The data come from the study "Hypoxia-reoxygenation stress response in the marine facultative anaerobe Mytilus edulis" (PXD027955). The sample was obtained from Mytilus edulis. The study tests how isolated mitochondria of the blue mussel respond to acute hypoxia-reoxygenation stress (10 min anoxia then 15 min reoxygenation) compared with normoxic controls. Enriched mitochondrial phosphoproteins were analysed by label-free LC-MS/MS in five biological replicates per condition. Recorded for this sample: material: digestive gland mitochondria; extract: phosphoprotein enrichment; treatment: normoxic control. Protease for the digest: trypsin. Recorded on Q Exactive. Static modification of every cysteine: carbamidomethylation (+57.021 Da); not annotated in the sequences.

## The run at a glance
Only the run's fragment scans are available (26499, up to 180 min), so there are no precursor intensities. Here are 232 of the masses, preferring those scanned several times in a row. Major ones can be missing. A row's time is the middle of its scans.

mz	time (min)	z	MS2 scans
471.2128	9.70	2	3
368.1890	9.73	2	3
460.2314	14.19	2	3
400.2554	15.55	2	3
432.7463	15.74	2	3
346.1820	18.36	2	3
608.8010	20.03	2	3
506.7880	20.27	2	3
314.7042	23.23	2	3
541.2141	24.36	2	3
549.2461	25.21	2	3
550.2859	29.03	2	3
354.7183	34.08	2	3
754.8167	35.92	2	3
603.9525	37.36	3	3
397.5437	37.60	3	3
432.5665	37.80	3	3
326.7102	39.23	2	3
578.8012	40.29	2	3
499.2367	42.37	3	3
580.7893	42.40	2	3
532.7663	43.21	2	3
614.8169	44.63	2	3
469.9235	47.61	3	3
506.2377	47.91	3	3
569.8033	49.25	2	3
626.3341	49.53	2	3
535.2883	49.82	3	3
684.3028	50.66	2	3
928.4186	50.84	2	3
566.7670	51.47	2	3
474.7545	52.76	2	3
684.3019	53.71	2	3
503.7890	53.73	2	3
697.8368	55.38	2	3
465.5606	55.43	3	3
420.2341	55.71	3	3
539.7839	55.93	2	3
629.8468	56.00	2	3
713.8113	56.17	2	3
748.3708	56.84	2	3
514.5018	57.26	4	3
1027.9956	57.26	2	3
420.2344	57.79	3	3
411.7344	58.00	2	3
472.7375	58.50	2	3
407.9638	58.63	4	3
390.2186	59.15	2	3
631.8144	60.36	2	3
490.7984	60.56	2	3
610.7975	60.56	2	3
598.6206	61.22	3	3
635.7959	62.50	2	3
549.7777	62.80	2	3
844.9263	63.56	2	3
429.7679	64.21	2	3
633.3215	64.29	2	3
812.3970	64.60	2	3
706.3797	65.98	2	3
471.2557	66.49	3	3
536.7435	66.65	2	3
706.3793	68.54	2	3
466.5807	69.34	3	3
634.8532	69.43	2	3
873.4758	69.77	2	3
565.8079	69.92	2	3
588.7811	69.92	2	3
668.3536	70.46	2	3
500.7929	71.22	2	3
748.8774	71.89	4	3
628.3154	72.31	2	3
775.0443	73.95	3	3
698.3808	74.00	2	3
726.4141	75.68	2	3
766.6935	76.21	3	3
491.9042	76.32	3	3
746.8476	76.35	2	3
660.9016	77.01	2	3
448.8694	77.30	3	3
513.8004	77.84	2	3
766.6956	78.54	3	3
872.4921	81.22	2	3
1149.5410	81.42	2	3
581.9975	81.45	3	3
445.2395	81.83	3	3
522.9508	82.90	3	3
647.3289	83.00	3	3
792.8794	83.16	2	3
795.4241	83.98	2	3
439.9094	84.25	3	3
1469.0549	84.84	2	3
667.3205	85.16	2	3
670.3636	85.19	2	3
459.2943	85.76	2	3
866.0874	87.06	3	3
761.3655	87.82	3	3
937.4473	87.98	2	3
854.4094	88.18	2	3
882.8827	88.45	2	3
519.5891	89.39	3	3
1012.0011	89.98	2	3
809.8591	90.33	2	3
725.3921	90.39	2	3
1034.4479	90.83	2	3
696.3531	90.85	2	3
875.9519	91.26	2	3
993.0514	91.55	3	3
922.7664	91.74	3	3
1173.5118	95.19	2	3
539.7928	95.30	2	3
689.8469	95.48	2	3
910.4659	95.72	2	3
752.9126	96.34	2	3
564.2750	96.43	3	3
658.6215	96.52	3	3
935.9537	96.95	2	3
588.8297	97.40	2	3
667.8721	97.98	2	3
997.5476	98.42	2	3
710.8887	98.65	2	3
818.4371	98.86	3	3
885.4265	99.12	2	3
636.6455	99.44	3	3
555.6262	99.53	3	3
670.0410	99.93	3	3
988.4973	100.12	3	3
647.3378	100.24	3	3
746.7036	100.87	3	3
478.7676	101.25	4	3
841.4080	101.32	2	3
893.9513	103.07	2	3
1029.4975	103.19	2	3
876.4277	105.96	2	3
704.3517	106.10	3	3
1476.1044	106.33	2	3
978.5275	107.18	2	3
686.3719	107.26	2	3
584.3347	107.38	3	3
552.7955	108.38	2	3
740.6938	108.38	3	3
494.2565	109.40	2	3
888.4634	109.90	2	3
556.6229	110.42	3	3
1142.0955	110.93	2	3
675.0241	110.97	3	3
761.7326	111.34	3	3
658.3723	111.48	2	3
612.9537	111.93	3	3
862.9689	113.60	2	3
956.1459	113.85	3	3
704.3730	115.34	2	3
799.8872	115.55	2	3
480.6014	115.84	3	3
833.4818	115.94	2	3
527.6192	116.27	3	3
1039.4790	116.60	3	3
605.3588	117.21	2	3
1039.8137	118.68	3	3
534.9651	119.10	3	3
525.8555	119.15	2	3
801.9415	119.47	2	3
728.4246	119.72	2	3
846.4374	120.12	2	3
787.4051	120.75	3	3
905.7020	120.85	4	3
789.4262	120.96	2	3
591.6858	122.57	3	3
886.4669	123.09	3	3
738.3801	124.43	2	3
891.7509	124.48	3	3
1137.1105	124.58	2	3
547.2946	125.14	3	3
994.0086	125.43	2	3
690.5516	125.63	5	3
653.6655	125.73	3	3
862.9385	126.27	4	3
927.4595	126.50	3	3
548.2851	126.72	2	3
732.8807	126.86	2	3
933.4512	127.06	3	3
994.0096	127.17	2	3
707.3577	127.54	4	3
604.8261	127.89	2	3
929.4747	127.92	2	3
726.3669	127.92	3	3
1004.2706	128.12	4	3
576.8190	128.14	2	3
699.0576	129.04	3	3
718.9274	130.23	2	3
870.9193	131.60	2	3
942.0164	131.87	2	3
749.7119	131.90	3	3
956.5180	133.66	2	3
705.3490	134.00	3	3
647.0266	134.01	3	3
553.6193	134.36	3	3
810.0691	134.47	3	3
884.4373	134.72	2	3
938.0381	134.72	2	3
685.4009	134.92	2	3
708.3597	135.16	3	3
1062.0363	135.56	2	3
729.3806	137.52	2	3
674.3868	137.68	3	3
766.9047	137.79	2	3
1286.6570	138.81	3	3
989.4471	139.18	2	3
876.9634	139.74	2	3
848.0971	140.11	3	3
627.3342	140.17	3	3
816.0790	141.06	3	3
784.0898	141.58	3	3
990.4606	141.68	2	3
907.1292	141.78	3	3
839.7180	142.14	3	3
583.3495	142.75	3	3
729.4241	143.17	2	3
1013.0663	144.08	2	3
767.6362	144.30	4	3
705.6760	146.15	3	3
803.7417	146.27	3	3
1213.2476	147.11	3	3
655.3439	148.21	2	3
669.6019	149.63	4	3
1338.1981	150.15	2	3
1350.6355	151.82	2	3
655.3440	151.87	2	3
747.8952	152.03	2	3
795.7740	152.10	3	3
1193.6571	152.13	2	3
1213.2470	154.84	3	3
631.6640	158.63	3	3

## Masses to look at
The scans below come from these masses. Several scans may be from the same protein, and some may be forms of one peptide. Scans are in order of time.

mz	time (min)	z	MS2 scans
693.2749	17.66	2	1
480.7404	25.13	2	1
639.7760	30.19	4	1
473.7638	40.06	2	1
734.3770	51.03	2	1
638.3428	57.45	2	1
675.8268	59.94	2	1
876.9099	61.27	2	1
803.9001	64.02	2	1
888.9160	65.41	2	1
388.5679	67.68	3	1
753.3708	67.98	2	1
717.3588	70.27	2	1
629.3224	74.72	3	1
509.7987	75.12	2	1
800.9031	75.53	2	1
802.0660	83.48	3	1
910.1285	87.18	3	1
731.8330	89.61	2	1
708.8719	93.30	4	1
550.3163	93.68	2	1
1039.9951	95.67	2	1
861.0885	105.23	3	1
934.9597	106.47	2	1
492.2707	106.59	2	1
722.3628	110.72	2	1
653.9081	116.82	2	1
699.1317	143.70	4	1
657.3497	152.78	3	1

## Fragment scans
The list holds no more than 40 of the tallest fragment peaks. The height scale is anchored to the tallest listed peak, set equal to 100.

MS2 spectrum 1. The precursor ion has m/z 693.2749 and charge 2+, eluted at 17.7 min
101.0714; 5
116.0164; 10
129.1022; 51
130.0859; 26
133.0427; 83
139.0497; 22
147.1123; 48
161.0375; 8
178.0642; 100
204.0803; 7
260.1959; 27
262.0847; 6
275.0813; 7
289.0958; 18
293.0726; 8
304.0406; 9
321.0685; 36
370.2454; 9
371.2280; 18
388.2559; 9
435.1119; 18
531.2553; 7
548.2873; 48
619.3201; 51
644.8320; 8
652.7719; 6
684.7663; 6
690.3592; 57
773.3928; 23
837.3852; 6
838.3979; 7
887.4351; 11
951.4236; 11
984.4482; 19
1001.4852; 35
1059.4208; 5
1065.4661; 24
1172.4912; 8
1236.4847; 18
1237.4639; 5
Fragment ions:
| m/z | ion |
|---|---|
| 101.0714 | Q immonium |
| 129.1022 | y1-18 |
| 130.0859 | y1-17 |
| 133.0427 | a1 |
| 147.1123 | y1 |
| 260.1959 | y2 |
| 262.0847 | internal NM[+15.9949] |
| 275.0813 | internal CN |
| 289.0958 | internal CQ |
| 293.0726 | a2 |
| 321.0685 | b2 |
| 370.2454 | y3-18 |
| 371.2280 | y3-17 |
| 388.2559 | y3 |
| 435.1119 | b3 |
| 531.2553 | y4-17 |
| 548.2873 | y4 |
| 619.3201 | y5 |
| 684.7663 | p-17^2+ |
| 690.3592 | y6 |
| 773.3928 | y7-64 |
| 837.3852 | y7 |
| 887.4351 | y8-64 |
| 951.4236 | y8 |
| 1001.4852 | y9-64 |
| 1065.4661 | y9 |
Peptide matches: {"CCNNM[+15.9949]AACQLK": "very high"}

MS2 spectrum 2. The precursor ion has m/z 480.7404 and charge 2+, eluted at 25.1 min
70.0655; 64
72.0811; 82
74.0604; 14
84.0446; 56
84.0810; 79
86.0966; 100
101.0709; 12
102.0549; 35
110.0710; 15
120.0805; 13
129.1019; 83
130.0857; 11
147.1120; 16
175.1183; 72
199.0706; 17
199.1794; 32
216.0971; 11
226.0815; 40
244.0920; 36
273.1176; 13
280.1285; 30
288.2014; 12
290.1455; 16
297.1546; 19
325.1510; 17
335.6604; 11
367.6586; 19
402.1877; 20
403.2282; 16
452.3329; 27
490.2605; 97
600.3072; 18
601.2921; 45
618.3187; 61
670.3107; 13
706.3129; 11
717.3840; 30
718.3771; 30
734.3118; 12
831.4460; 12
Fragment ions:
| m/z | ion |
|---|---|
| 72.0811 | V immonium |
| 84.0446 | E-18 immonium |
| 86.0966 | L/I immonium |
| 101.0709 | Q immonium |
| 102.0549 | a1 |
| 175.1183 | y1 |
| 216.0971 | a2 |
| 226.0815 | b2-18 |
| 244.0920 | b2 |
| 273.1176 | y2-17 |
| 290.1455 | y2 |
| 325.1510 | b3-18 |
| 403.2282 | y3 |
| 490.2605 | y4 |
| 600.3072 | y5-18 |
| 601.2921 | y5-17 |
| 618.3187 | y5 |
| 717.3840 | y6 |
Peptide matches: {"ENVQSIDR": "very high"}

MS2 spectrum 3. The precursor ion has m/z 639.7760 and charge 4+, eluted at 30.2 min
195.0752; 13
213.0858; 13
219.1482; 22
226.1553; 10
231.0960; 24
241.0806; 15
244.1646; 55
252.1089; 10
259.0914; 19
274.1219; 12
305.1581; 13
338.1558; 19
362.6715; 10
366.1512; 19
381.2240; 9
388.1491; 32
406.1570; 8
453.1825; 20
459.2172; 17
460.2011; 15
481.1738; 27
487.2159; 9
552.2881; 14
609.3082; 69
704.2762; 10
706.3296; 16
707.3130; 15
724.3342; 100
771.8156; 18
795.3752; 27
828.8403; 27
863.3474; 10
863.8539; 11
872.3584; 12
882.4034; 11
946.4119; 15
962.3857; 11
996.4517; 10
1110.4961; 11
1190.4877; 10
Fragment ions:
| m/z | ion |
|---|---|
| 226.1553 | y2-18 |
| 231.0960 | a2 |
| 241.0806 | b2-18 |
| 244.1646 | y2 |
| 252.1089 | internal HN |
| 259.0914 | b2 |
| 305.1581 | y6^2+ |
| 362.6715 | y7^2+ |
| 366.1512 | internal HNN |
| 381.2240 | y3 |
| 388.1491 | b3-18 |
| 406.1570 | b3 |
| 453.1825 | internal HNNS |
| 460.2011 | internal KTDD |
| 487.2159 | b4-18 |
| 552.2881 | y5 |
| 609.3082 | y6 |
| 706.3296 | y7-18 |
| 707.3130 | y7-17 |
| 724.3342 | y7 |
| 771.8156 | b13-18^2+ |
| 795.3752 | y8 |
| 828.8403 | b14-18^2+ |
| 872.3584 | b15-18^2+ |
| 882.4034 | y9 |
| 946.4119 | b8-18 |
| 962.3857 | y18^2+ |
| 996.4517 | y10 |
| 1110.4961 | y11 |
| 1190.4877 | b10-18 |
Peptide matches: {"EEFVKTDDEDTHNNSADGGNHPK": "very high"}

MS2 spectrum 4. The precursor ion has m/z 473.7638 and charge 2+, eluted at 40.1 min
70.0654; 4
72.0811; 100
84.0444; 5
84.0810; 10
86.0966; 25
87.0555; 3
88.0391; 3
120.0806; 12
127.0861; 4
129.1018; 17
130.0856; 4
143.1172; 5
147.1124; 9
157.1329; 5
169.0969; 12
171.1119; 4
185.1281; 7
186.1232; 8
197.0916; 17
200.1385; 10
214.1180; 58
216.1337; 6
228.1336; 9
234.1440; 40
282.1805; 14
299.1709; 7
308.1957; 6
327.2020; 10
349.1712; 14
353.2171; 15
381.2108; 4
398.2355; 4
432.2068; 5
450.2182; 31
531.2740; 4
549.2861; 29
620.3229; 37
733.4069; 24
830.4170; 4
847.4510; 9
Fragment ions:
| m/z | ion |
|---|---|
| 72.0811 | V immonium |
| 84.0810 | K-17 immonium |
| 86.0966 | L/I immonium |
| 87.0555 | N immonium |
| 88.0391 | D immonium |
| 129.1018 | y1-18 |
| 130.0856 | y1-17 |
| 143.1172 | internal AV-28 |
| 147.1124 | y1 |
| 157.1329 | internal LA-28 |
| 171.1119 | internal AV |
| 185.1281 | internal LA |
| 186.1232 | a2 |
| 197.0916 | b2-17 |
| 200.1385 | internal NL-28 |
| 214.1180 | b2 |
| 216.1337 | y2-18 |
| 228.1336 | internal NL |
| 234.1440 | y2 |
| 299.1709 | internal NLA |
| 327.2020 | b3 |
| 349.1712 | y3 |
| 381.2108 | b4-17 |
| 398.2355 | b4 |
| 432.2068 | y4-18 |
| 450.2182 | y4 |
| 531.2740 | y5-18 |
| 549.2861 | y5 |
| 620.3229 | y6 |
| 733.4069 | y7 |
| 830.4170 | y8-17 |
| 847.4510 | y8 |
Peptide matches: {"VNLAVTDSK": "very high"}

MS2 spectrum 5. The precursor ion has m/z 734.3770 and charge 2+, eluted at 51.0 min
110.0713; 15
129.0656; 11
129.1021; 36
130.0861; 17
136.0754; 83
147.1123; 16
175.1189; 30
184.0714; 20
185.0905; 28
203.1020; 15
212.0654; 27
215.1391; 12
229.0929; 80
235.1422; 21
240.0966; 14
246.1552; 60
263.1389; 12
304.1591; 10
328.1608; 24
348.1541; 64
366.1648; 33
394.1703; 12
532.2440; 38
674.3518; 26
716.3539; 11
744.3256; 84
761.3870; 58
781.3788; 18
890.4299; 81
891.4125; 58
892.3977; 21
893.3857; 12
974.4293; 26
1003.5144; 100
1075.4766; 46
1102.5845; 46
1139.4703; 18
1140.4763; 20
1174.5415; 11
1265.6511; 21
Fragment ions:
| m/z | ion |
|---|---|
| 136.0754 | Y immonium |
| 175.1189 | y1 |
| 185.0905 | b2-18 |
| 203.1020 | b2 |
| 235.1422 | internal YV-28 |
| 263.1389 | internal YV |
| 348.1541 | b3-18 |
| 366.1648 | b3 |
| 674.3518 | y6 |
| 761.3870 | y7 |
| 890.4299 | y8 |
| 1003.5144 | y9 |
| 1102.5845 | y10 |
| 1265.6511 | y11 |
Peptide matches: {"TTYVIESGNQTVR": "very high"}
Probably mixed in: NNVTM[+15.9949]FPDNGDAR, charge 2, m/z 733.82; its peaks: b2 229.0929, y2 246.1552, b3 328.1608, y5 532.2440, y7 744.3256, y10 1139.4703

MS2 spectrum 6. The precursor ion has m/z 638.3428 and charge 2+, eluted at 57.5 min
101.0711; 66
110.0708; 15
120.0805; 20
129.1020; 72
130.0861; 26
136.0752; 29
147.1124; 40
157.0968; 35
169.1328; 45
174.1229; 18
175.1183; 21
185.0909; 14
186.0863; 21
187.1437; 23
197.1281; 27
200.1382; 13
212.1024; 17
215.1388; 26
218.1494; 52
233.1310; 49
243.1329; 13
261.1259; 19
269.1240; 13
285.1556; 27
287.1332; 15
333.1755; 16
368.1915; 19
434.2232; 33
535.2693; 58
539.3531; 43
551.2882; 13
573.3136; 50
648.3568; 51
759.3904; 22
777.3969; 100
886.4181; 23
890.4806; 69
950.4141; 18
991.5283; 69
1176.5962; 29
Fragment ions:
| m/z | ion |
|---|---|
| 101.0711 | Q immonium |
| 129.1020 | a2 |
| 130.0861 | y1-17 |
| 147.1124 | y1 |
| 157.0968 | b2 |
| 186.0863 | internal GQ |
| 187.1437 | internal TI-28 |
| 197.1281 | internal TI-18 |
| 200.1382 | y2-18 |
| 215.1388 | internal TI |
| 218.1494 | y2 |
| 243.1329 | internal IE |
| 269.1240 | internal GQT-18 |
| 285.1556 | b3 |
| 287.1332 | internal GQT |
| 333.1755 | y3 |
| 368.1915 | b4-18 |
| 434.2232 | y4 |
| 535.2693 | y5 |
| 551.2882 | y10-18^2+ |
| 648.3568 | y6 |
| 759.3904 | y7-18 |
| 777.3969 | y7 |
| 890.4806 | y8 |
| 991.5283 | y9 |
Peptide matches: {"VGQTIELTTDAK": "very high"}

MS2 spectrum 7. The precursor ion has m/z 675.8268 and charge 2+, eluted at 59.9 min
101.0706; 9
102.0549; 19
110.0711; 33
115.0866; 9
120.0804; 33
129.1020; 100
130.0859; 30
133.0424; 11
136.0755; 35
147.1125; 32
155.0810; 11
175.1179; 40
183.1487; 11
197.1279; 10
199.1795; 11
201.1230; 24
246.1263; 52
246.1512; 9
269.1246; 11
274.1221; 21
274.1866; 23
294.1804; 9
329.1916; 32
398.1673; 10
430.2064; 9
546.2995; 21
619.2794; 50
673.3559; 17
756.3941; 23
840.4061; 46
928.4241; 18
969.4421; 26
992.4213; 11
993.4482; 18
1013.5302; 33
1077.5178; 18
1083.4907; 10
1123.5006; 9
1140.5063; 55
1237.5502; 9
Fragment ions:
| m/z | ion |
|---|---|
| 101.0706 | Q immonium |
| 102.0549 | E immonium |
| 136.0755 | Y immonium |
| 175.1179 | y1 |
| 183.1487 | a2 |
| 246.1512 | y2 |
| 269.1246 | internal PGN |
| 398.1673 | internal PGNE |
| 546.2995 | y5 |
| 619.2794 | y11^2+ |
| 840.4061 | y7 |
| 969.4421 | y8 |
| 1083.4907 | y9 |
| 1123.5006 | y10-17 |
| 1140.5063 | y10 |
| 1237.5502 | y11 |
Peptide matches: {"LPGNEYMQTAAR": "very high"}

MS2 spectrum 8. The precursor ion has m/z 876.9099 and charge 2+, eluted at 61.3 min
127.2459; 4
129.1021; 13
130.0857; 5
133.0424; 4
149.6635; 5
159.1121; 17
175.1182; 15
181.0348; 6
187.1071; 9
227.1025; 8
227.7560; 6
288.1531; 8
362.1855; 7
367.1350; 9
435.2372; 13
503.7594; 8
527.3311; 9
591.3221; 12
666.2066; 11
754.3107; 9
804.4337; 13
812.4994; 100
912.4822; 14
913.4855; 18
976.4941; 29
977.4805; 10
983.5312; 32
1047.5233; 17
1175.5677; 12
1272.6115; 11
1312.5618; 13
Fragment ions:
| m/z | ion |
|---|---|
| 133.0424 | C(cam) immonium |
| 159.1121 | a2 |
| 175.1182 | y1 |
| 187.1071 | b2 |
| 288.1531 | b3 |
| 435.2372 | y3 |
| 527.3311 | y5-64 |
| 591.3221 | y5 |
| 804.4337 | y7 |
| 912.4822 | y9-64 |
| 913.4855 | y9-64 M+1 |
| 976.4941 | y9 |
| 1047.5233 | y10 |
| 1175.5677 | y11 |
Peptide matches: {"SVTECQAGDNVGVLM[+15.9949]R via the M+1 peak": "very high"}

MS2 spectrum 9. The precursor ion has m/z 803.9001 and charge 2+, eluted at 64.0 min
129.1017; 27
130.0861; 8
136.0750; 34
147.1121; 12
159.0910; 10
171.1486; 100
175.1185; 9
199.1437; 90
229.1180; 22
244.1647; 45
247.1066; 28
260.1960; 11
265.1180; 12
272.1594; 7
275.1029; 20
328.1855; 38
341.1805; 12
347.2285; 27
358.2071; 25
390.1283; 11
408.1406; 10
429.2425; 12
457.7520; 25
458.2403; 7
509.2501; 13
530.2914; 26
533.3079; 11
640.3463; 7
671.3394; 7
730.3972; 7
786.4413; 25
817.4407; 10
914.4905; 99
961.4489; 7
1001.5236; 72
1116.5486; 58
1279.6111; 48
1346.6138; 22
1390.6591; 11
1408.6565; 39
Fragment ions:
| m/z | ion |
|---|---|
| 129.1017 | y1-18 |
| 130.0861 | y1-17 |
| 136.0750 | Y immonium |
| 147.1121 | y1 |
| 171.1486 | a2 |
| 199.1437 | b2 |
| 229.1180 | internal VE |
| 244.1647 | y2 |
| 328.1855 | b3 |
| 341.1805 | y3-17 |
| 358.2071 | y3 |
| 390.1283 | internal EYD-18 |
| 408.1406 | internal EYD |
| 429.2425 | y4 |
| 457.7520 | y9^2+ |
| 530.2914 | y5 |
| 817.4407 | y8 |
| 914.4905 | y9 |
| 1001.5236 | y10 |
| 1116.5486 | y11 |
| 1279.6111 | y12 |
| 1346.6138 | b13-17 |
| 1408.6565 | y13 |
Peptide matches: {"VVEYDSPSSLTANPK": "very high"}

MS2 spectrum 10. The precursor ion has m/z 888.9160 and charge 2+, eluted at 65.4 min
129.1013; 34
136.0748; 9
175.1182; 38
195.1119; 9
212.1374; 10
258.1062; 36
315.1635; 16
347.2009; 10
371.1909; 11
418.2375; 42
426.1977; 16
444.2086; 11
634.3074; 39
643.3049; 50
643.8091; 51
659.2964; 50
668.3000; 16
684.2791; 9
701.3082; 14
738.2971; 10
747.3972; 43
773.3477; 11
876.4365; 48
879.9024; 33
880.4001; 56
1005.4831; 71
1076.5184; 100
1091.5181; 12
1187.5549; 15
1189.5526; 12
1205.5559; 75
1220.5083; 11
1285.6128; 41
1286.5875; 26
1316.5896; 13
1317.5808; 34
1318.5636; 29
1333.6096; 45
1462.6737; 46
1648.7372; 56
Fragment ions:
| m/z | ion |
|---|---|
| 175.1182 | y1 |
| 258.1062 | internal EQ |
| 315.1635 | b3 |
| 347.2009 | y3 |
| 418.2375 | y4 |
| 426.1977 | b4-18 |
| 444.2086 | b4 |
| 634.3074 | y6 |
| 684.2791 | b6-17 |
| 701.3082 | b6 |
| 747.3972 | y7 |
| 876.4365 | y8 |
| 879.9024 | p-18^2+ |
| 880.4001 | p-17^2+ |
| 1005.4831 | y9 |
| 1076.5184 | y10 |
| 1187.5549 | y11-18 |
| 1205.5559 | y11 |
| 1316.5896 | y12-17 |
| 1333.6096 | y12 |
| 1462.6737 | y13 |
| 1648.7372 | y15 |
Peptide matches: {"KGEEQEAEELSEAATR": "very high"}

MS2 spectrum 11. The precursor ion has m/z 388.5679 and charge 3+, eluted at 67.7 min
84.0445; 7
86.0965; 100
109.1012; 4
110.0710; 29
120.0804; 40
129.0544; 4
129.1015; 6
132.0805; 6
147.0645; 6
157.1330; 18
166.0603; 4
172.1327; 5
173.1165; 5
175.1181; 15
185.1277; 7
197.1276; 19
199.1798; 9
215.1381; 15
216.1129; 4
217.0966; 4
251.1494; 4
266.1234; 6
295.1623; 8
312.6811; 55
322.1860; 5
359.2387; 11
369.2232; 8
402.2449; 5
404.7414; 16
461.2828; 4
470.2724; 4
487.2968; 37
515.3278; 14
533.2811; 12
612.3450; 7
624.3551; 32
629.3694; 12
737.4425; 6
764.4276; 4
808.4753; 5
Fragment ions:
| m/z | ion |
|---|---|
| 84.0445 | E-18 immonium |
| 86.0965 | L/I immonium |
| 110.0710 | H immonium |
| 157.1330 | internal IA-28 |
| 175.1181 | y1 |
| 185.1277 | internal IA |
| 215.1381 | a2 |
| 251.1494 | internal IH |
| 266.1234 | internal HQ |
| 312.6811 | y5^2+ |
| 322.1860 | internal AIH |
| 359.2387 | y3 |
| 369.2232 | y6^2+ |
| 404.7414 | y7^2+ |
| 461.2828 | y8^2+ |
| 470.2724 | y4-17 |
| 487.2968 | y4 |
| 624.3551 | y5 |
| 737.4425 | y6 |
| 808.4753 | y7 |
Peptide matches: {"ELIAIHQLAR": "very high"}

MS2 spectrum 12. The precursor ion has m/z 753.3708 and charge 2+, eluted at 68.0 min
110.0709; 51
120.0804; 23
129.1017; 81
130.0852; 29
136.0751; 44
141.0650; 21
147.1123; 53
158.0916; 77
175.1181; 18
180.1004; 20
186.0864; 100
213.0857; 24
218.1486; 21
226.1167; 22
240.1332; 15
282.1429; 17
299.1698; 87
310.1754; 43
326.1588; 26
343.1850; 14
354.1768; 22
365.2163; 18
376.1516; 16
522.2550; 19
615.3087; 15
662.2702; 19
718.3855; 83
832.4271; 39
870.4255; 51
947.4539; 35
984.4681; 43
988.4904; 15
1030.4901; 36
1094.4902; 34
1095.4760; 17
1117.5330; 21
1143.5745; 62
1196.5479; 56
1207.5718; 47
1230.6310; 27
Fragment ions:
| m/z | ion |
|---|---|
| 120.0804 | F immonium |
| 129.1017 | y1-18 |
| 130.0852 | y1-17 |
| 147.1123 | y1 |
| 158.0916 | a2 |
| 186.0864 | b2 |
| 218.1486 | y2 |
| 226.1167 | internal PQ |
| 282.1429 | b3-17 |
| 299.1698 | b3 |
| 354.1768 | internal PQQ |
| 365.2163 | y3 |
| 376.1516 | internal LM[+15.9949]D |
| 718.3855 | y6 |
| 832.4271 | y7 |
| 947.4539 | y8 |
| 1030.4901 | y9-64 |
| 1094.4902 | y9 |
| 1143.5745 | y10-64 |
| 1207.5718 | y10 |
Peptide matches: {"NAILM[+15.9949]DNPQQFAK": "very high"}

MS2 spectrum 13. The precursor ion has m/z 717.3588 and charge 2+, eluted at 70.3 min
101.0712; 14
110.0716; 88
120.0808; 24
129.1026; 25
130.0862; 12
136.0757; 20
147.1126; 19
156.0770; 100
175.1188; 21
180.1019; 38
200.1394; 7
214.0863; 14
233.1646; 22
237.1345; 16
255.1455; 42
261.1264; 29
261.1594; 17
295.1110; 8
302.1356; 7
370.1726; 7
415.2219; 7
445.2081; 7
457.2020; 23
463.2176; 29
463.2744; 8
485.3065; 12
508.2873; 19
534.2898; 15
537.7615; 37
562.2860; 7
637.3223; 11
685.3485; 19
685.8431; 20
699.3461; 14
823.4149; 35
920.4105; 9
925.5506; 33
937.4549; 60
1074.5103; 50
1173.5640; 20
Fragment ions:
| m/z | ion |
|---|---|
| 110.0716 | H immonium |
| 136.0757 | Y immonium |
| 175.1188 | y1 |
| 237.1345 | internal VH |
| 261.1264 | b2 |
| 463.2176 | internal EYLG |
| 508.2873 | y4 |
| 537.7615 | y8^2+ |
| 637.3223 | y5 |
| 685.3485 | p-64^2+ |
| 823.4149 | y6 |
| 920.4105 | y7-17 |
| 937.4549 | y7 |
| 1074.5103 | y8 |
| 1173.5640 | y9 |
Peptide matches: {"LM[+15.9949]VHNWEYLGR": "high"}

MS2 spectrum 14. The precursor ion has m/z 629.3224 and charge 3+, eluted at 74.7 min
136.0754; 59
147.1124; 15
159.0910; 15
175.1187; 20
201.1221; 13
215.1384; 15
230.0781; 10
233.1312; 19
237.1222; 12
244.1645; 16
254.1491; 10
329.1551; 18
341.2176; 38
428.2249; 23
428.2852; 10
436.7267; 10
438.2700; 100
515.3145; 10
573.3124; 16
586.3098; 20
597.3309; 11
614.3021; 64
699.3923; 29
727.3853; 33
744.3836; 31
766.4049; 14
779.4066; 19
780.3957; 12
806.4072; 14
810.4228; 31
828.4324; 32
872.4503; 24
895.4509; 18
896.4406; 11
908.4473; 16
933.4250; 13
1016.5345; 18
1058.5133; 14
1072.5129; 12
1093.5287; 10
Fragment ions:
| m/z | ion |
|---|---|
| 136.0754 | Y immonium |
| 147.1124 | y1 |
| 159.0910 | W immonium |
| 215.1384 | internal IT |
| 244.1645 | y2 |
| 329.1551 | b3 |
| 341.2176 | y3 |
| 428.2249 | b4 |
| 438.2700 | y4 |
| 586.3098 | a5 |
| 614.3021 | b5 |
| 699.3923 | a6 |
| 727.3853 | b6 |
| 766.4049 | y7 |
| 779.4066 | y13^2+ |
| 810.4228 | b7-18 |
| 828.4324 | b7 |
| 895.4509 | y8 |
| 1058.5133 | y9 |
Peptide matches: {"RGDVWITYEEAQPPPK": "very high"}

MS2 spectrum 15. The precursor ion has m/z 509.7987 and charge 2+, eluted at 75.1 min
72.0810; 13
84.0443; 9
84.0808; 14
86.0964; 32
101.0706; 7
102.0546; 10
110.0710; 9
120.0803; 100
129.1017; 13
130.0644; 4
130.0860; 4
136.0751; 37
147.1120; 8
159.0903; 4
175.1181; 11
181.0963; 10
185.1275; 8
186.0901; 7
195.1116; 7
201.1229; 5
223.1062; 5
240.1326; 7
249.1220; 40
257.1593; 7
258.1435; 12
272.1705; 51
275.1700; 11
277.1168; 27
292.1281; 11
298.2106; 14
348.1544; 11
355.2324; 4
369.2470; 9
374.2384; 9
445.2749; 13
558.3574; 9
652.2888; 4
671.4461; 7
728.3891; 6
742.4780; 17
Fragment ions:
| m/z | ion |
|---|---|
| 72.0810 | V immonium |
| 84.0443 | E-18 immonium |
| 84.0808 | K-17 immonium |
| 86.0964 | L/I immonium |
| 101.0706 | Q immonium |
| 102.0546 | E immonium |
| 120.0803 | F immonium |
| 129.1017 | y1-18 |
| 130.0860 | y1-17 |
| 147.1120 | y1 |
| 185.1275 | internal AL |
| 249.1220 | a2 |
| 257.1593 | y2-18 |
| 258.1435 | y2-17 |
| 275.1700 | y2 |
| 277.1168 | b2 |
| 298.2106 | internal ALI |
| 348.1544 | b3 |
| 369.2470 | internal ALIA |
| 374.2384 | y3 |
| 445.2749 | y4 |
| 558.3574 | y5 |
| 671.4461 | y6 |
| 742.4780 | y7 |
Peptide matches: {"FEALIAVQK": "very high"}

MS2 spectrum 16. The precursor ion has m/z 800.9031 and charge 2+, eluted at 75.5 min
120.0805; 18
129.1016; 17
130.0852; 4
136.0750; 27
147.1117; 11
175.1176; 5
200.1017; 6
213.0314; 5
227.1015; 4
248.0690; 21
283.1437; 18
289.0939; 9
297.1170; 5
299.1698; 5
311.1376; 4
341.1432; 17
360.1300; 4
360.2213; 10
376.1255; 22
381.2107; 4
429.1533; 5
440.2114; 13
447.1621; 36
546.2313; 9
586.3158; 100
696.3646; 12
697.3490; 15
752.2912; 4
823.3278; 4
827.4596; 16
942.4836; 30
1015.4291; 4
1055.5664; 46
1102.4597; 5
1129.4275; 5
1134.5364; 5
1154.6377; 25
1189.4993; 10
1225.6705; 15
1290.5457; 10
Fragment ions:
| m/z | ion |
|---|---|
| 129.1016 | y1-18 |
| 130.0852 | y1-17 |
| 147.1117 | y1 |
| 200.1017 | internal QA |
| 227.1015 | internal PE |
| 248.0690 | b2 |
| 289.0939 | internal CQ |
| 299.1698 | internal QAV |
| 341.1432 | internal PEN |
| 360.1300 | internal CQA |
| 360.2213 | y3 |
| 376.1255 | b3 |
| 429.1533 | b4-18 |
| 440.2114 | internal PENV |
| 447.1621 | b4 |
| 546.2313 | b5 |
| 586.3158 | y5 |
| 696.3646 | y6-18 |
| 697.3490 | y6-17 |
| 827.4596 | y7 |
| 942.4836 | y8 |
| 1055.5664 | y9 |
| 1154.6377 | y10 |
| 1225.6705 | y11 |
Peptide matches: {"SCQAVLDLQPENVK": "very high"}

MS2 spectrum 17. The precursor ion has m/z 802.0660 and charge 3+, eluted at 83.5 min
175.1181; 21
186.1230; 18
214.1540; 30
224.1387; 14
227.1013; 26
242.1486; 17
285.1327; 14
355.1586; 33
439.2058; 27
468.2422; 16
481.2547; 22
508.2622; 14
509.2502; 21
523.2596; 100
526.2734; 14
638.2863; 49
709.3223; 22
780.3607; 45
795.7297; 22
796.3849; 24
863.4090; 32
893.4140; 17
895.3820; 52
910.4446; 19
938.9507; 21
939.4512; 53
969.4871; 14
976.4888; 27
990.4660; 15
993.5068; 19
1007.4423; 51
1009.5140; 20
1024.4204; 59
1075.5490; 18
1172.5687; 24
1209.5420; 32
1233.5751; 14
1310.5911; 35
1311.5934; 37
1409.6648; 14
Fragment ions: none made
Peptide matches: unassigned

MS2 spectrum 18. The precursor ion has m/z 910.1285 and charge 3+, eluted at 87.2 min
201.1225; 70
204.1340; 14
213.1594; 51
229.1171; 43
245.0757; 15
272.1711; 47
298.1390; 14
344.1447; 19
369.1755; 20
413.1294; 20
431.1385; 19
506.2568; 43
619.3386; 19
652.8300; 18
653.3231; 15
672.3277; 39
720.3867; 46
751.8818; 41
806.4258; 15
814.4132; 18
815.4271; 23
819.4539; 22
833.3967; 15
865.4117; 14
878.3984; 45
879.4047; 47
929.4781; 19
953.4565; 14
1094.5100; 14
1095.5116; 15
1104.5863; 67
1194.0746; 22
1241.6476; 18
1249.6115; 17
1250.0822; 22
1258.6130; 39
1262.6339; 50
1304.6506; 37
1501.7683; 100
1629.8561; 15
Fragment ions:
| m/z | ion |
|---|---|
| 201.1225 | internal VT |
| 204.1340 | y2 |
| 213.1594 | b2 |
| 229.1171 | internal VE |
| 245.0757 | internal ED |
| 344.1447 | internal EDV |
| 431.1385 | internal EGED |
| 506.2568 | y5 |
| 619.3386 | y6 |
| 720.3867 | y7 |
| 806.4258 | y15-18^2+ |
| 815.4271 | y15^2+ |
| 819.4539 | y8 |
| 929.4781 | y17^2+ |
| 1104.5863 | y11 |
| 1194.0746 | y22^2+ |
| 1241.6476 | y12 |
| 1249.6115 | y23-18^2+ |
| 1250.0822 | y23-17^2+ |
| 1258.6130 | y23^2+ |
| 1501.7683 | y14 |
| 1629.8561 | y15 |
Peptide matches: {"VIEGEDVEDIKPYHGDIVTINTSGK": "very high"}

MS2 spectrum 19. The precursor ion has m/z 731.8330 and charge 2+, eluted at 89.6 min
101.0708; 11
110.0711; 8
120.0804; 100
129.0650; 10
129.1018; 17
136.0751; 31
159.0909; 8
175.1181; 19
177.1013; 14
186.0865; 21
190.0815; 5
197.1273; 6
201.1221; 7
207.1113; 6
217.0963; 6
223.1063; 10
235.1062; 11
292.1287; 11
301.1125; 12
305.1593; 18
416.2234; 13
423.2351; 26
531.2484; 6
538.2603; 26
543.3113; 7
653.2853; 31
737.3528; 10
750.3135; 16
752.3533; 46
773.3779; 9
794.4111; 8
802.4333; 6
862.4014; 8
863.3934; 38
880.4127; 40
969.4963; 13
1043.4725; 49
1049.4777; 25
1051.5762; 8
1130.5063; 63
Fragment ions:
| m/z | ion |
|---|---|
| 101.0708 | a2 |
| 120.0804 | F immonium |
| 129.0650 | b2 |
| 136.0751 | Y immonium |
| 175.1181 | y1 |
| 186.0865 | b3 |
| 207.1113 | internal FS-28 |
| 217.0963 | internal FS-18 |
| 235.1062 | internal FS |
| 292.1287 | internal YQ |
| 423.2351 | y3 |
| 538.2603 | y4 |
| 653.2853 | y5 |
| 752.3533 | y6 |
| 862.4014 | y7-18 |
| 863.3934 | y7-17 |
| 880.4127 | y7 |
| 1043.4725 | y8 |
| 1130.5063 | y9 |
Peptide matches: {"AGGFSYQVDDFTR": "very high"}

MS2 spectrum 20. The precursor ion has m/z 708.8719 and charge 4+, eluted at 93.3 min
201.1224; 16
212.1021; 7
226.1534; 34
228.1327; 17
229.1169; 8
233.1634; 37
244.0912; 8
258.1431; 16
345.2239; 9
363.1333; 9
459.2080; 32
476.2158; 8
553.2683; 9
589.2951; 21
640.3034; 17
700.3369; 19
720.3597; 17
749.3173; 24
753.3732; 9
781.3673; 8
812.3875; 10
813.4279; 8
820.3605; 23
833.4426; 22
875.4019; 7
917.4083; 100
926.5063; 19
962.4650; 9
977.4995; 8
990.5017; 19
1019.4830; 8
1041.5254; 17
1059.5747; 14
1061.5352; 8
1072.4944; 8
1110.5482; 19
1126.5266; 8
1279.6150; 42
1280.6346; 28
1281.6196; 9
Fragment ions:
| m/z | ion |
|---|---|
| 233.1634 | a2 |
| 258.1431 | y2-18 |
| 640.3034 | y12^2+ |
| 700.3369 | b6 |
| 813.4279 | b7 |
| 926.5063 | b8 |
| 962.4650 | y9 |
| 1041.5254 | b9 |
| 1279.6150 | y12 |
Peptide matches: {"IFSTNHLIDLTAPKPGYSDQGSVIEK via the M+2 peak": "low"}

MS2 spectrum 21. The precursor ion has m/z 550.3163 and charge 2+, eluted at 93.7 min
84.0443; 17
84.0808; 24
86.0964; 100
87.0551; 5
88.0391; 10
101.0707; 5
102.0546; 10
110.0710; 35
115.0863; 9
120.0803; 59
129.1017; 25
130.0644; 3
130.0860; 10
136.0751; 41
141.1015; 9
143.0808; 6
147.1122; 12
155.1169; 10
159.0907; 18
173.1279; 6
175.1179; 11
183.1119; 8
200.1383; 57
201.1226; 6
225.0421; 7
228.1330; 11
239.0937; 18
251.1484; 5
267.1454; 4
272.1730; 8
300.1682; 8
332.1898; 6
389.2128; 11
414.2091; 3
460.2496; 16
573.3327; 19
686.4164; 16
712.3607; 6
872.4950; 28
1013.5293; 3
Fragment ions:
| m/z | ion |
|---|---|
| 84.0443 | Q-17 immonium |
| 84.0808 | K-17 immonium |
| 86.0964 | L/I immonium |
| 87.0551 | a1 |
| 101.0707 | Q immonium |
| 129.1017 | y1-18 |
| 130.0860 | y1-17 |
| 147.1122 | y1 |
| 159.0907 | W immonium |
| 200.1383 | a2 |
| 228.1330 | b2 |
| 272.1730 | internal IW-28 |
| 300.1682 | internal IW |
| 332.1898 | y3 |
| 389.2128 | y4 |
| 414.2091 | b3 |
| 460.2496 | y5 |
| 573.3327 | y6 |
| 686.4164 | y7 |
| 872.4950 | y8 |
Peptide matches: {"NIWLLAGGQK": "very high"}

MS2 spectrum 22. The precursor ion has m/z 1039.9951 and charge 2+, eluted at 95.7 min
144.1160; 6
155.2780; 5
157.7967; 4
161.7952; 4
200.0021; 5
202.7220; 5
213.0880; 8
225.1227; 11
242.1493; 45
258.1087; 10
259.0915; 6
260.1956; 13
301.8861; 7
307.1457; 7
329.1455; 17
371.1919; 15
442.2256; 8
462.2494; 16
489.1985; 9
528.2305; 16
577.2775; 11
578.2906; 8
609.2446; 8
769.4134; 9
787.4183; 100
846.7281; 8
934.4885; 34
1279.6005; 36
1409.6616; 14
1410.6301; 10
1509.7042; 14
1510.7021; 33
Fragment ions:
| m/z | ion |
|---|---|
| 225.1227 | b2-17 |
| 242.1493 | b2 |
| 258.1087 | internal QE |
| 260.1956 | y2 |
| 329.1455 | internal QEA |
| 371.1919 | b3 |
| 442.2256 | b4 |
| 462.2494 | y4 |
| 489.1985 | internal DEFP |
| 528.2305 | internal PLDSD |
| 577.2775 | y5 |
| 769.4134 | y7-18 |
| 787.4183 | y7 |
| 934.4885 | y8 |
| 1279.6005 | y11 |
| 1509.7042 | y13 |
Peptide matches: {"IQEAQTETDEFPLDSDLK": "very high"}

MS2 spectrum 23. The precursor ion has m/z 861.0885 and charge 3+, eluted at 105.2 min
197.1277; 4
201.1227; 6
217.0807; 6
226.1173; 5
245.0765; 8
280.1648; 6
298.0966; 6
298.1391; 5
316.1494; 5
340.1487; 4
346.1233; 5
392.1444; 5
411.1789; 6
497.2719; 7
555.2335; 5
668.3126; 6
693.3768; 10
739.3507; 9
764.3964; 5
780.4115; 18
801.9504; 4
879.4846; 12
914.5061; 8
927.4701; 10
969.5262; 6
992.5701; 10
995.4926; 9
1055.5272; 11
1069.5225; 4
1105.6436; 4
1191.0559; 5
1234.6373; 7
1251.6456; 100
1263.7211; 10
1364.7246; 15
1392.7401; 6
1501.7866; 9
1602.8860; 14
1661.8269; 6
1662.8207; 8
Fragment ions:
| m/z | ion |
|---|---|
| 197.1277 | internal PV |
| 201.1227 | b2 |
| 217.0807 | internal TD |
| 245.0765 | internal DE |
| 298.0966 | internal CH |
| 298.1391 | b3-18 |
| 316.1494 | b3 |
| 346.1233 | internal TDE |
| 392.1444 | internal DEF |
| 411.1789 | internal CHL |
| 764.3964 | y6 |
| 927.4701 | y7 |
| 995.4926 | y17^2+ |
| 1055.5272 | y8 |
| 1191.0559 | y20^2+ |
| 1234.6373 | y10-17 |
| 1251.6456 | y10 |
| 1364.7246 | y11 |
| 1501.7866 | y12 |
| 1661.8269 | y13 |
| 1662.8207 | y13 M+1 |
Peptide matches: {"VTDEFASAVCHLPVQYNQAIYR": "low"}

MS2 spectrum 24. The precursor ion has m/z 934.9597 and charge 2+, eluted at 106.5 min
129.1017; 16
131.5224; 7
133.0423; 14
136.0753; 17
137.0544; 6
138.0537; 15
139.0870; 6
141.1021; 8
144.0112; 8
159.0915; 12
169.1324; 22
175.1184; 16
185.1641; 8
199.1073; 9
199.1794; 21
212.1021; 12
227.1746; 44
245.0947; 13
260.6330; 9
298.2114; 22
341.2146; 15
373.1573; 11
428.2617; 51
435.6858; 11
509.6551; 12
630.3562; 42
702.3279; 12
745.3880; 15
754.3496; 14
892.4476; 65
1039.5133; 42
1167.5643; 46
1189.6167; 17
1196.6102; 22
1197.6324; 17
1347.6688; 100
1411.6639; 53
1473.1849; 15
Fragment ions:
| m/z | ion |
|---|---|
| 133.0423 | C(cam) immonium |
| 175.1184 | y1 |
| 199.1073 | internal TP |
| 199.1794 | a2 |
| 227.1746 | b2 |
| 245.0947 | internal PM[+15.9949] |
| 298.2114 | b3 |
| 428.2617 | y4 |
| 630.3562 | y6 |
| 702.3279 | b6 |
| 745.3880 | y7 |
| 892.4476 | y8 |
| 1039.5133 | y9 |
| 1167.5643 | y10 |
| 1347.6688 | y12-64 |
| 1411.6639 | y12 |
Peptide matches: {"ILACPM[+15.9949]QFFDTTPVGR": "very high"}

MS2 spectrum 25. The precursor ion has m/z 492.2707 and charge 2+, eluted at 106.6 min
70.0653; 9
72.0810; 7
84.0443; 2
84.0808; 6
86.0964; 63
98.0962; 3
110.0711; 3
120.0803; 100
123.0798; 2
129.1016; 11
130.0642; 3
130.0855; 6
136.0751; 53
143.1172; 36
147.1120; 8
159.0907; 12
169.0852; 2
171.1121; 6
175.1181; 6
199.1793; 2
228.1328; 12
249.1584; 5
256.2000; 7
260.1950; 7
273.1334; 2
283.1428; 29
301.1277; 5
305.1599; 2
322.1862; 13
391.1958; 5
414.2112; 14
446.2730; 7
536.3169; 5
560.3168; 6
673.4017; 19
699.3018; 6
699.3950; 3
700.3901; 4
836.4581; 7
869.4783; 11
Fragment ions:
| m/z | ion |
|---|---|
| 84.0808 | K-17 immonium |
| 86.0964 | L/I immonium |
| 120.0803 | F immonium |
| 129.1016 | y1-18 |
| 130.0855 | y1-17 |
| 136.0751 | Y immonium |
| 147.1120 | y1 |
| 159.0907 | W immonium |
| 228.1328 | internal LN |
| 260.1950 | y2 |
| 273.1334 | internal NW-28 |
| 283.1428 | a2 |
| 301.1277 | internal NW |
| 391.1958 | internal YLN |
| 414.2112 | internal LNW |
| 446.2730 | y3 |
| 560.3168 | y4 |
| 673.4017 | y5 |
| 836.4581 | y6 |
Peptide matches: {"FYLNWLK": "very high"}

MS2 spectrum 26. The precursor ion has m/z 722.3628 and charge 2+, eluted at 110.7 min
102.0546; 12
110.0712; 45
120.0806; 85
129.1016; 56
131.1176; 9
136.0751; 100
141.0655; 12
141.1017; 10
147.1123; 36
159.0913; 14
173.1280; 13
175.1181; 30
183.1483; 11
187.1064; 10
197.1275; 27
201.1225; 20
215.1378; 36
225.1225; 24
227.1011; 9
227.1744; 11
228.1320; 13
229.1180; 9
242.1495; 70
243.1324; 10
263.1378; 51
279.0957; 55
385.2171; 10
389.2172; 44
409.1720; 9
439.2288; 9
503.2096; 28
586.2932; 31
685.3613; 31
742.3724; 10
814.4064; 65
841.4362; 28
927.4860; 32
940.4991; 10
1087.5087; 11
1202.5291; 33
Fragment ions: none made
Peptide matches: unidentified

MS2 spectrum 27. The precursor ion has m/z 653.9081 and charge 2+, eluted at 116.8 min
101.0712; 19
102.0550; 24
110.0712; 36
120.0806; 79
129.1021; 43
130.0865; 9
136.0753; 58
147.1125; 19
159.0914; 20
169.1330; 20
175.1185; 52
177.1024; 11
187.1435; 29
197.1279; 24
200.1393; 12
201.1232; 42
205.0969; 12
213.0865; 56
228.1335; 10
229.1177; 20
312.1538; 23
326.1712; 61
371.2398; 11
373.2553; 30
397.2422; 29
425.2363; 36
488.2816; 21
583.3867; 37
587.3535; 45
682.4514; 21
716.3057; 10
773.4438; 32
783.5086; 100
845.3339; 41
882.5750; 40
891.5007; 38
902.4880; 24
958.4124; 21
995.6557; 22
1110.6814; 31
Fragment ions:
| m/z | ion |
|---|---|
| 169.1330 | a2 |
| 175.1185 | y1 |
| 197.1279 | b2 |
| 312.1538 | b3 |
| 326.1712 | internal PDL |
| 371.2398 | y3 |
| 397.2422 | a4 |
| 425.2363 | b4 |
| 583.3867 | y5 |
| 682.4514 | y6 |
| 783.5086 | y7 |
| 882.5750 | y8 |
| 995.6557 | y9 |
| 1110.6814 | y10 |
Peptide matches: {"VPDLVTVVLPVR": "very high"}

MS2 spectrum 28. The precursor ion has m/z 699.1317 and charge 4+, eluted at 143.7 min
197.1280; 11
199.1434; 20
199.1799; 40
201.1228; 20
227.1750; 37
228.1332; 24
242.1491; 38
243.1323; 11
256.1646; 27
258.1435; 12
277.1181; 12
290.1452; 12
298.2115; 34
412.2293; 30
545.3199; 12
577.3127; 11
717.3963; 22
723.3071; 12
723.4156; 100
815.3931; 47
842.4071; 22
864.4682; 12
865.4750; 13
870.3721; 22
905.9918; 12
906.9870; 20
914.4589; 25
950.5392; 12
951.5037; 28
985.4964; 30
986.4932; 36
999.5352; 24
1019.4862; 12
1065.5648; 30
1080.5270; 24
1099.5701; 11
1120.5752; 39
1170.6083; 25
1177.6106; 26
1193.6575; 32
Fragment ions:
| m/z | ion |
|---|---|
| 199.1434 | b2 |
| 228.1332 | internal VGA |
| 242.1491 | internal GAL |
| 256.1646 | b3 |
| 258.1435 | y2-17 |
| 298.2115 | internal ALI |
| 412.2293 | y3 |
| 723.4156 | y6 |
| 905.9918 | y15^2+ |
| 950.5392 | y8 |
| 1065.5648 | y9 |
| 1120.5752 | y19^2+ |
| 1193.6575 | y10 |
Peptide matches: {"VVGALIDQSVFEELVKDNLPTLHQK via the M+1 peak": "high", "VVGALIDQ[+0.9840]SVFEELVKDNLPTLHQK": "very low"}

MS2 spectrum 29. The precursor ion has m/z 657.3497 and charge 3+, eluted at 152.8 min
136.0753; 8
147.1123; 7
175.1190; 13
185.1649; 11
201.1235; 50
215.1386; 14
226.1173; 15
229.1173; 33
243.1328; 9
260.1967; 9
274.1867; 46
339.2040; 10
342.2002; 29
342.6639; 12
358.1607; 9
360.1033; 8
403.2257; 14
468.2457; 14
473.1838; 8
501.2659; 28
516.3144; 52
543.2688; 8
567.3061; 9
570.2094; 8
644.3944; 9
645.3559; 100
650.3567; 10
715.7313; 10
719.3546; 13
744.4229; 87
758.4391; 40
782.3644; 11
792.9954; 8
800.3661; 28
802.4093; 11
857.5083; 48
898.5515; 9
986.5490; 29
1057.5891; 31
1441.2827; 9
Fragment ions:
| m/z | ion |
|---|---|
| 175.1190 | y1 |
| 201.1235 | a2 |
| 215.1386 | internal EL-28 |
| 229.1173 | b2 |
| 243.1328 | internal EL |
| 274.1867 | y2 |
| 342.2002 | b3 |
| 358.1607 | internal DEL |
| 360.1033 | internal DDE |
| 403.2257 | y3 |
| 473.1838 | internal DDEL |
| 516.3144 | y4 |
| 645.3559 | y5 |
| 650.3567 | y11^2+ |
| 744.4229 | y6 |
| 782.3644 | b7-18 |
| 800.3661 | b7 |
| 857.5083 | y7 |
| 986.5490 | y8 |
| 1057.5891 | y9 |
Peptide matches: {"IDLVDDELAELVELEVR": "very high"}

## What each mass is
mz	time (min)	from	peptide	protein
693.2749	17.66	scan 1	CCNNM[+15.9949]AACQLK	peptidylprolyl isomerase (A0A8S3QSY8)
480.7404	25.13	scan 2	ENVQSIDR	TROVE2 (A0A8S3ST50)
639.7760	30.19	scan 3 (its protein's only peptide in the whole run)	EEFVKTDDEDTHNNSADGGNHPK	Chitin-binding type-2 domain-containing protein (A0A8S3S2R3) (rests on one peptide)
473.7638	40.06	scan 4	VNLAVTDSK	TMED10 (A0A8S3QAN6)
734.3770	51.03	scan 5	TTYVIESGNQTVR	protein-synthesizing GTPase (A0A8S3R1R2)
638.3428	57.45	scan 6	VGQTIELTTDAK	peptidylprolyl isomerase (A0A8S3QSY8)
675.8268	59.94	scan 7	LPGNEYMQTAAR	V-type proton ATPase subunit H (A0A8S3RBV9)
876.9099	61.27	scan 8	SVTECQAGDNVGVLM[+15.9949]R via the M+1 peak	protein-synthesizing GTPase (A0A8S3R1R2)
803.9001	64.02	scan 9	VVEYDSPSSLTANPK	ATP-binding cassette sub-family C member 5 (A0A8S3RPR9)
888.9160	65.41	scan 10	KGEEQEAEELSEAATR	Bicarbonate transporter-like transmembrane domain-containing protein (A0A8S3UN20)
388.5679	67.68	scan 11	ELIAIHQLAR	TROVE2 (A0A8S3ST50)
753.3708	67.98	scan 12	NAILM[+15.9949]DNPQQFAK	V-type proton ATPase subunit H (A0A8S3RBV9)
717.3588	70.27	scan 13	LM[+15.9949]VHNWEYLGR	V-type proton ATPase subunit H (A0A8S3RBV9)
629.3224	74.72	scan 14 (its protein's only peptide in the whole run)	RGDVWITYEEAQPPPK	MRPS24 (A0A8S3U3C7) (rests on one peptide)
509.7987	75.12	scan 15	FEALIAVQK	V-type proton ATPase subunit H (A0A8S3RBV9)
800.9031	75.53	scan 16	SCQAVLDLQPENVK	peptidylprolyl isomerase (A0A8S3QSY8)
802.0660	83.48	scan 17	not assigned	-
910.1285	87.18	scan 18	VIEGEDVEDIKPYHGDIVTINTSGK	peptidylprolyl isomerase (A0A8S3QSY8)
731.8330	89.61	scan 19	AGGFSYQVDDFTR	TROVE2 (A0A8S3ST50)
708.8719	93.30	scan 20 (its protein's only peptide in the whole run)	IFSTNHLIDLTAPKPGYSDQGSVIEK via the M+2 peak (uncertain)	Novel STAND NTPase 3 domain-containing protein (A0A8S3VNM8), if the peptide is right (rests on one peptide)
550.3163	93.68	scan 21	NIWLLAGGQK	Transmembrane protein 223 (A0A8S3V712)
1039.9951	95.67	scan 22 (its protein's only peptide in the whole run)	IQEAQTETDEFPLDSDLK	BOLA1 (A0A8S3RZX8) (rests on one peptide)
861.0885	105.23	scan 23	VTDEFASAVCHLPVQYNQAIYR (only a guess)	-
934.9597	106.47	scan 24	ILACPM[+15.9949]QFFDTTPVGR	ATP-binding cassette sub-family C member 5 (A0A8S3RPR9)
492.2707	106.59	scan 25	FYLNWLK	V-type proton ATPase subunit H (A0A8S3RBV9)
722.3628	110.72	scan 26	not assigned	-
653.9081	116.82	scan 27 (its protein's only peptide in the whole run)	VPDLVTVVLPVR	TBC1D8_9 (A0A8S3SZ06) (rests on one peptide)
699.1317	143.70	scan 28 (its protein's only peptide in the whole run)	VVGALIDQSVFEELVKDNLPTLHQK via the M+1 peak	TBC1D8_9 (A0A8S3SZ06) (rests on one peptide)
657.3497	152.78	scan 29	IDLVDDELAELVELEVR	protein-synthesizing GTPase (A0A8S3R1R2)

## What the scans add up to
- Scans 1, 6, 16 and 18: 4 peptides of peptidylprolyl isomerase (MEDL_14787, A0A8S3QSY8). These scans cover residues 252-276, 311-322, 419-429 and 439-452 of its 559 residues.
- Scans 2, 11 and 19: 3 peptides of TROVE2 (MEDL_36959, A0A8S3ST50). These scans cover residues 28-40, 64-71 and 255-264 of its 553 residues.
- Scans 5, 8 and 29: 3 peptides of protein-synthesizing GTPase (MEDL_13751, A0A8S3R1R2). These scans cover residues 178-194, 304-319 and 449-461 of its 471 residues.
- Scans 7, 12, 13, 15 and 25: 5 peptides of V-type proton ATPase subunit H (MEDL_20398, A0A8S3RBV9). These scans cover residues 71-83, 156-162, 167-178 and 426-445 of its 464 residues.
- Scans 9 and 24: 2 peptides of ATP-binding cassette sub-family C member 5 (MEDL_24321, A0A8S3RPR9). These scans cover residues 2224-2239 and 2575-2589 of its 2606 residues.
- Scans 27 and 28: 2 peptides of TBC1D8_9 (MEDL_35281, A0A8S3SZ06). These scans cover residues 347-358 and 620-644 of its 1288 residues.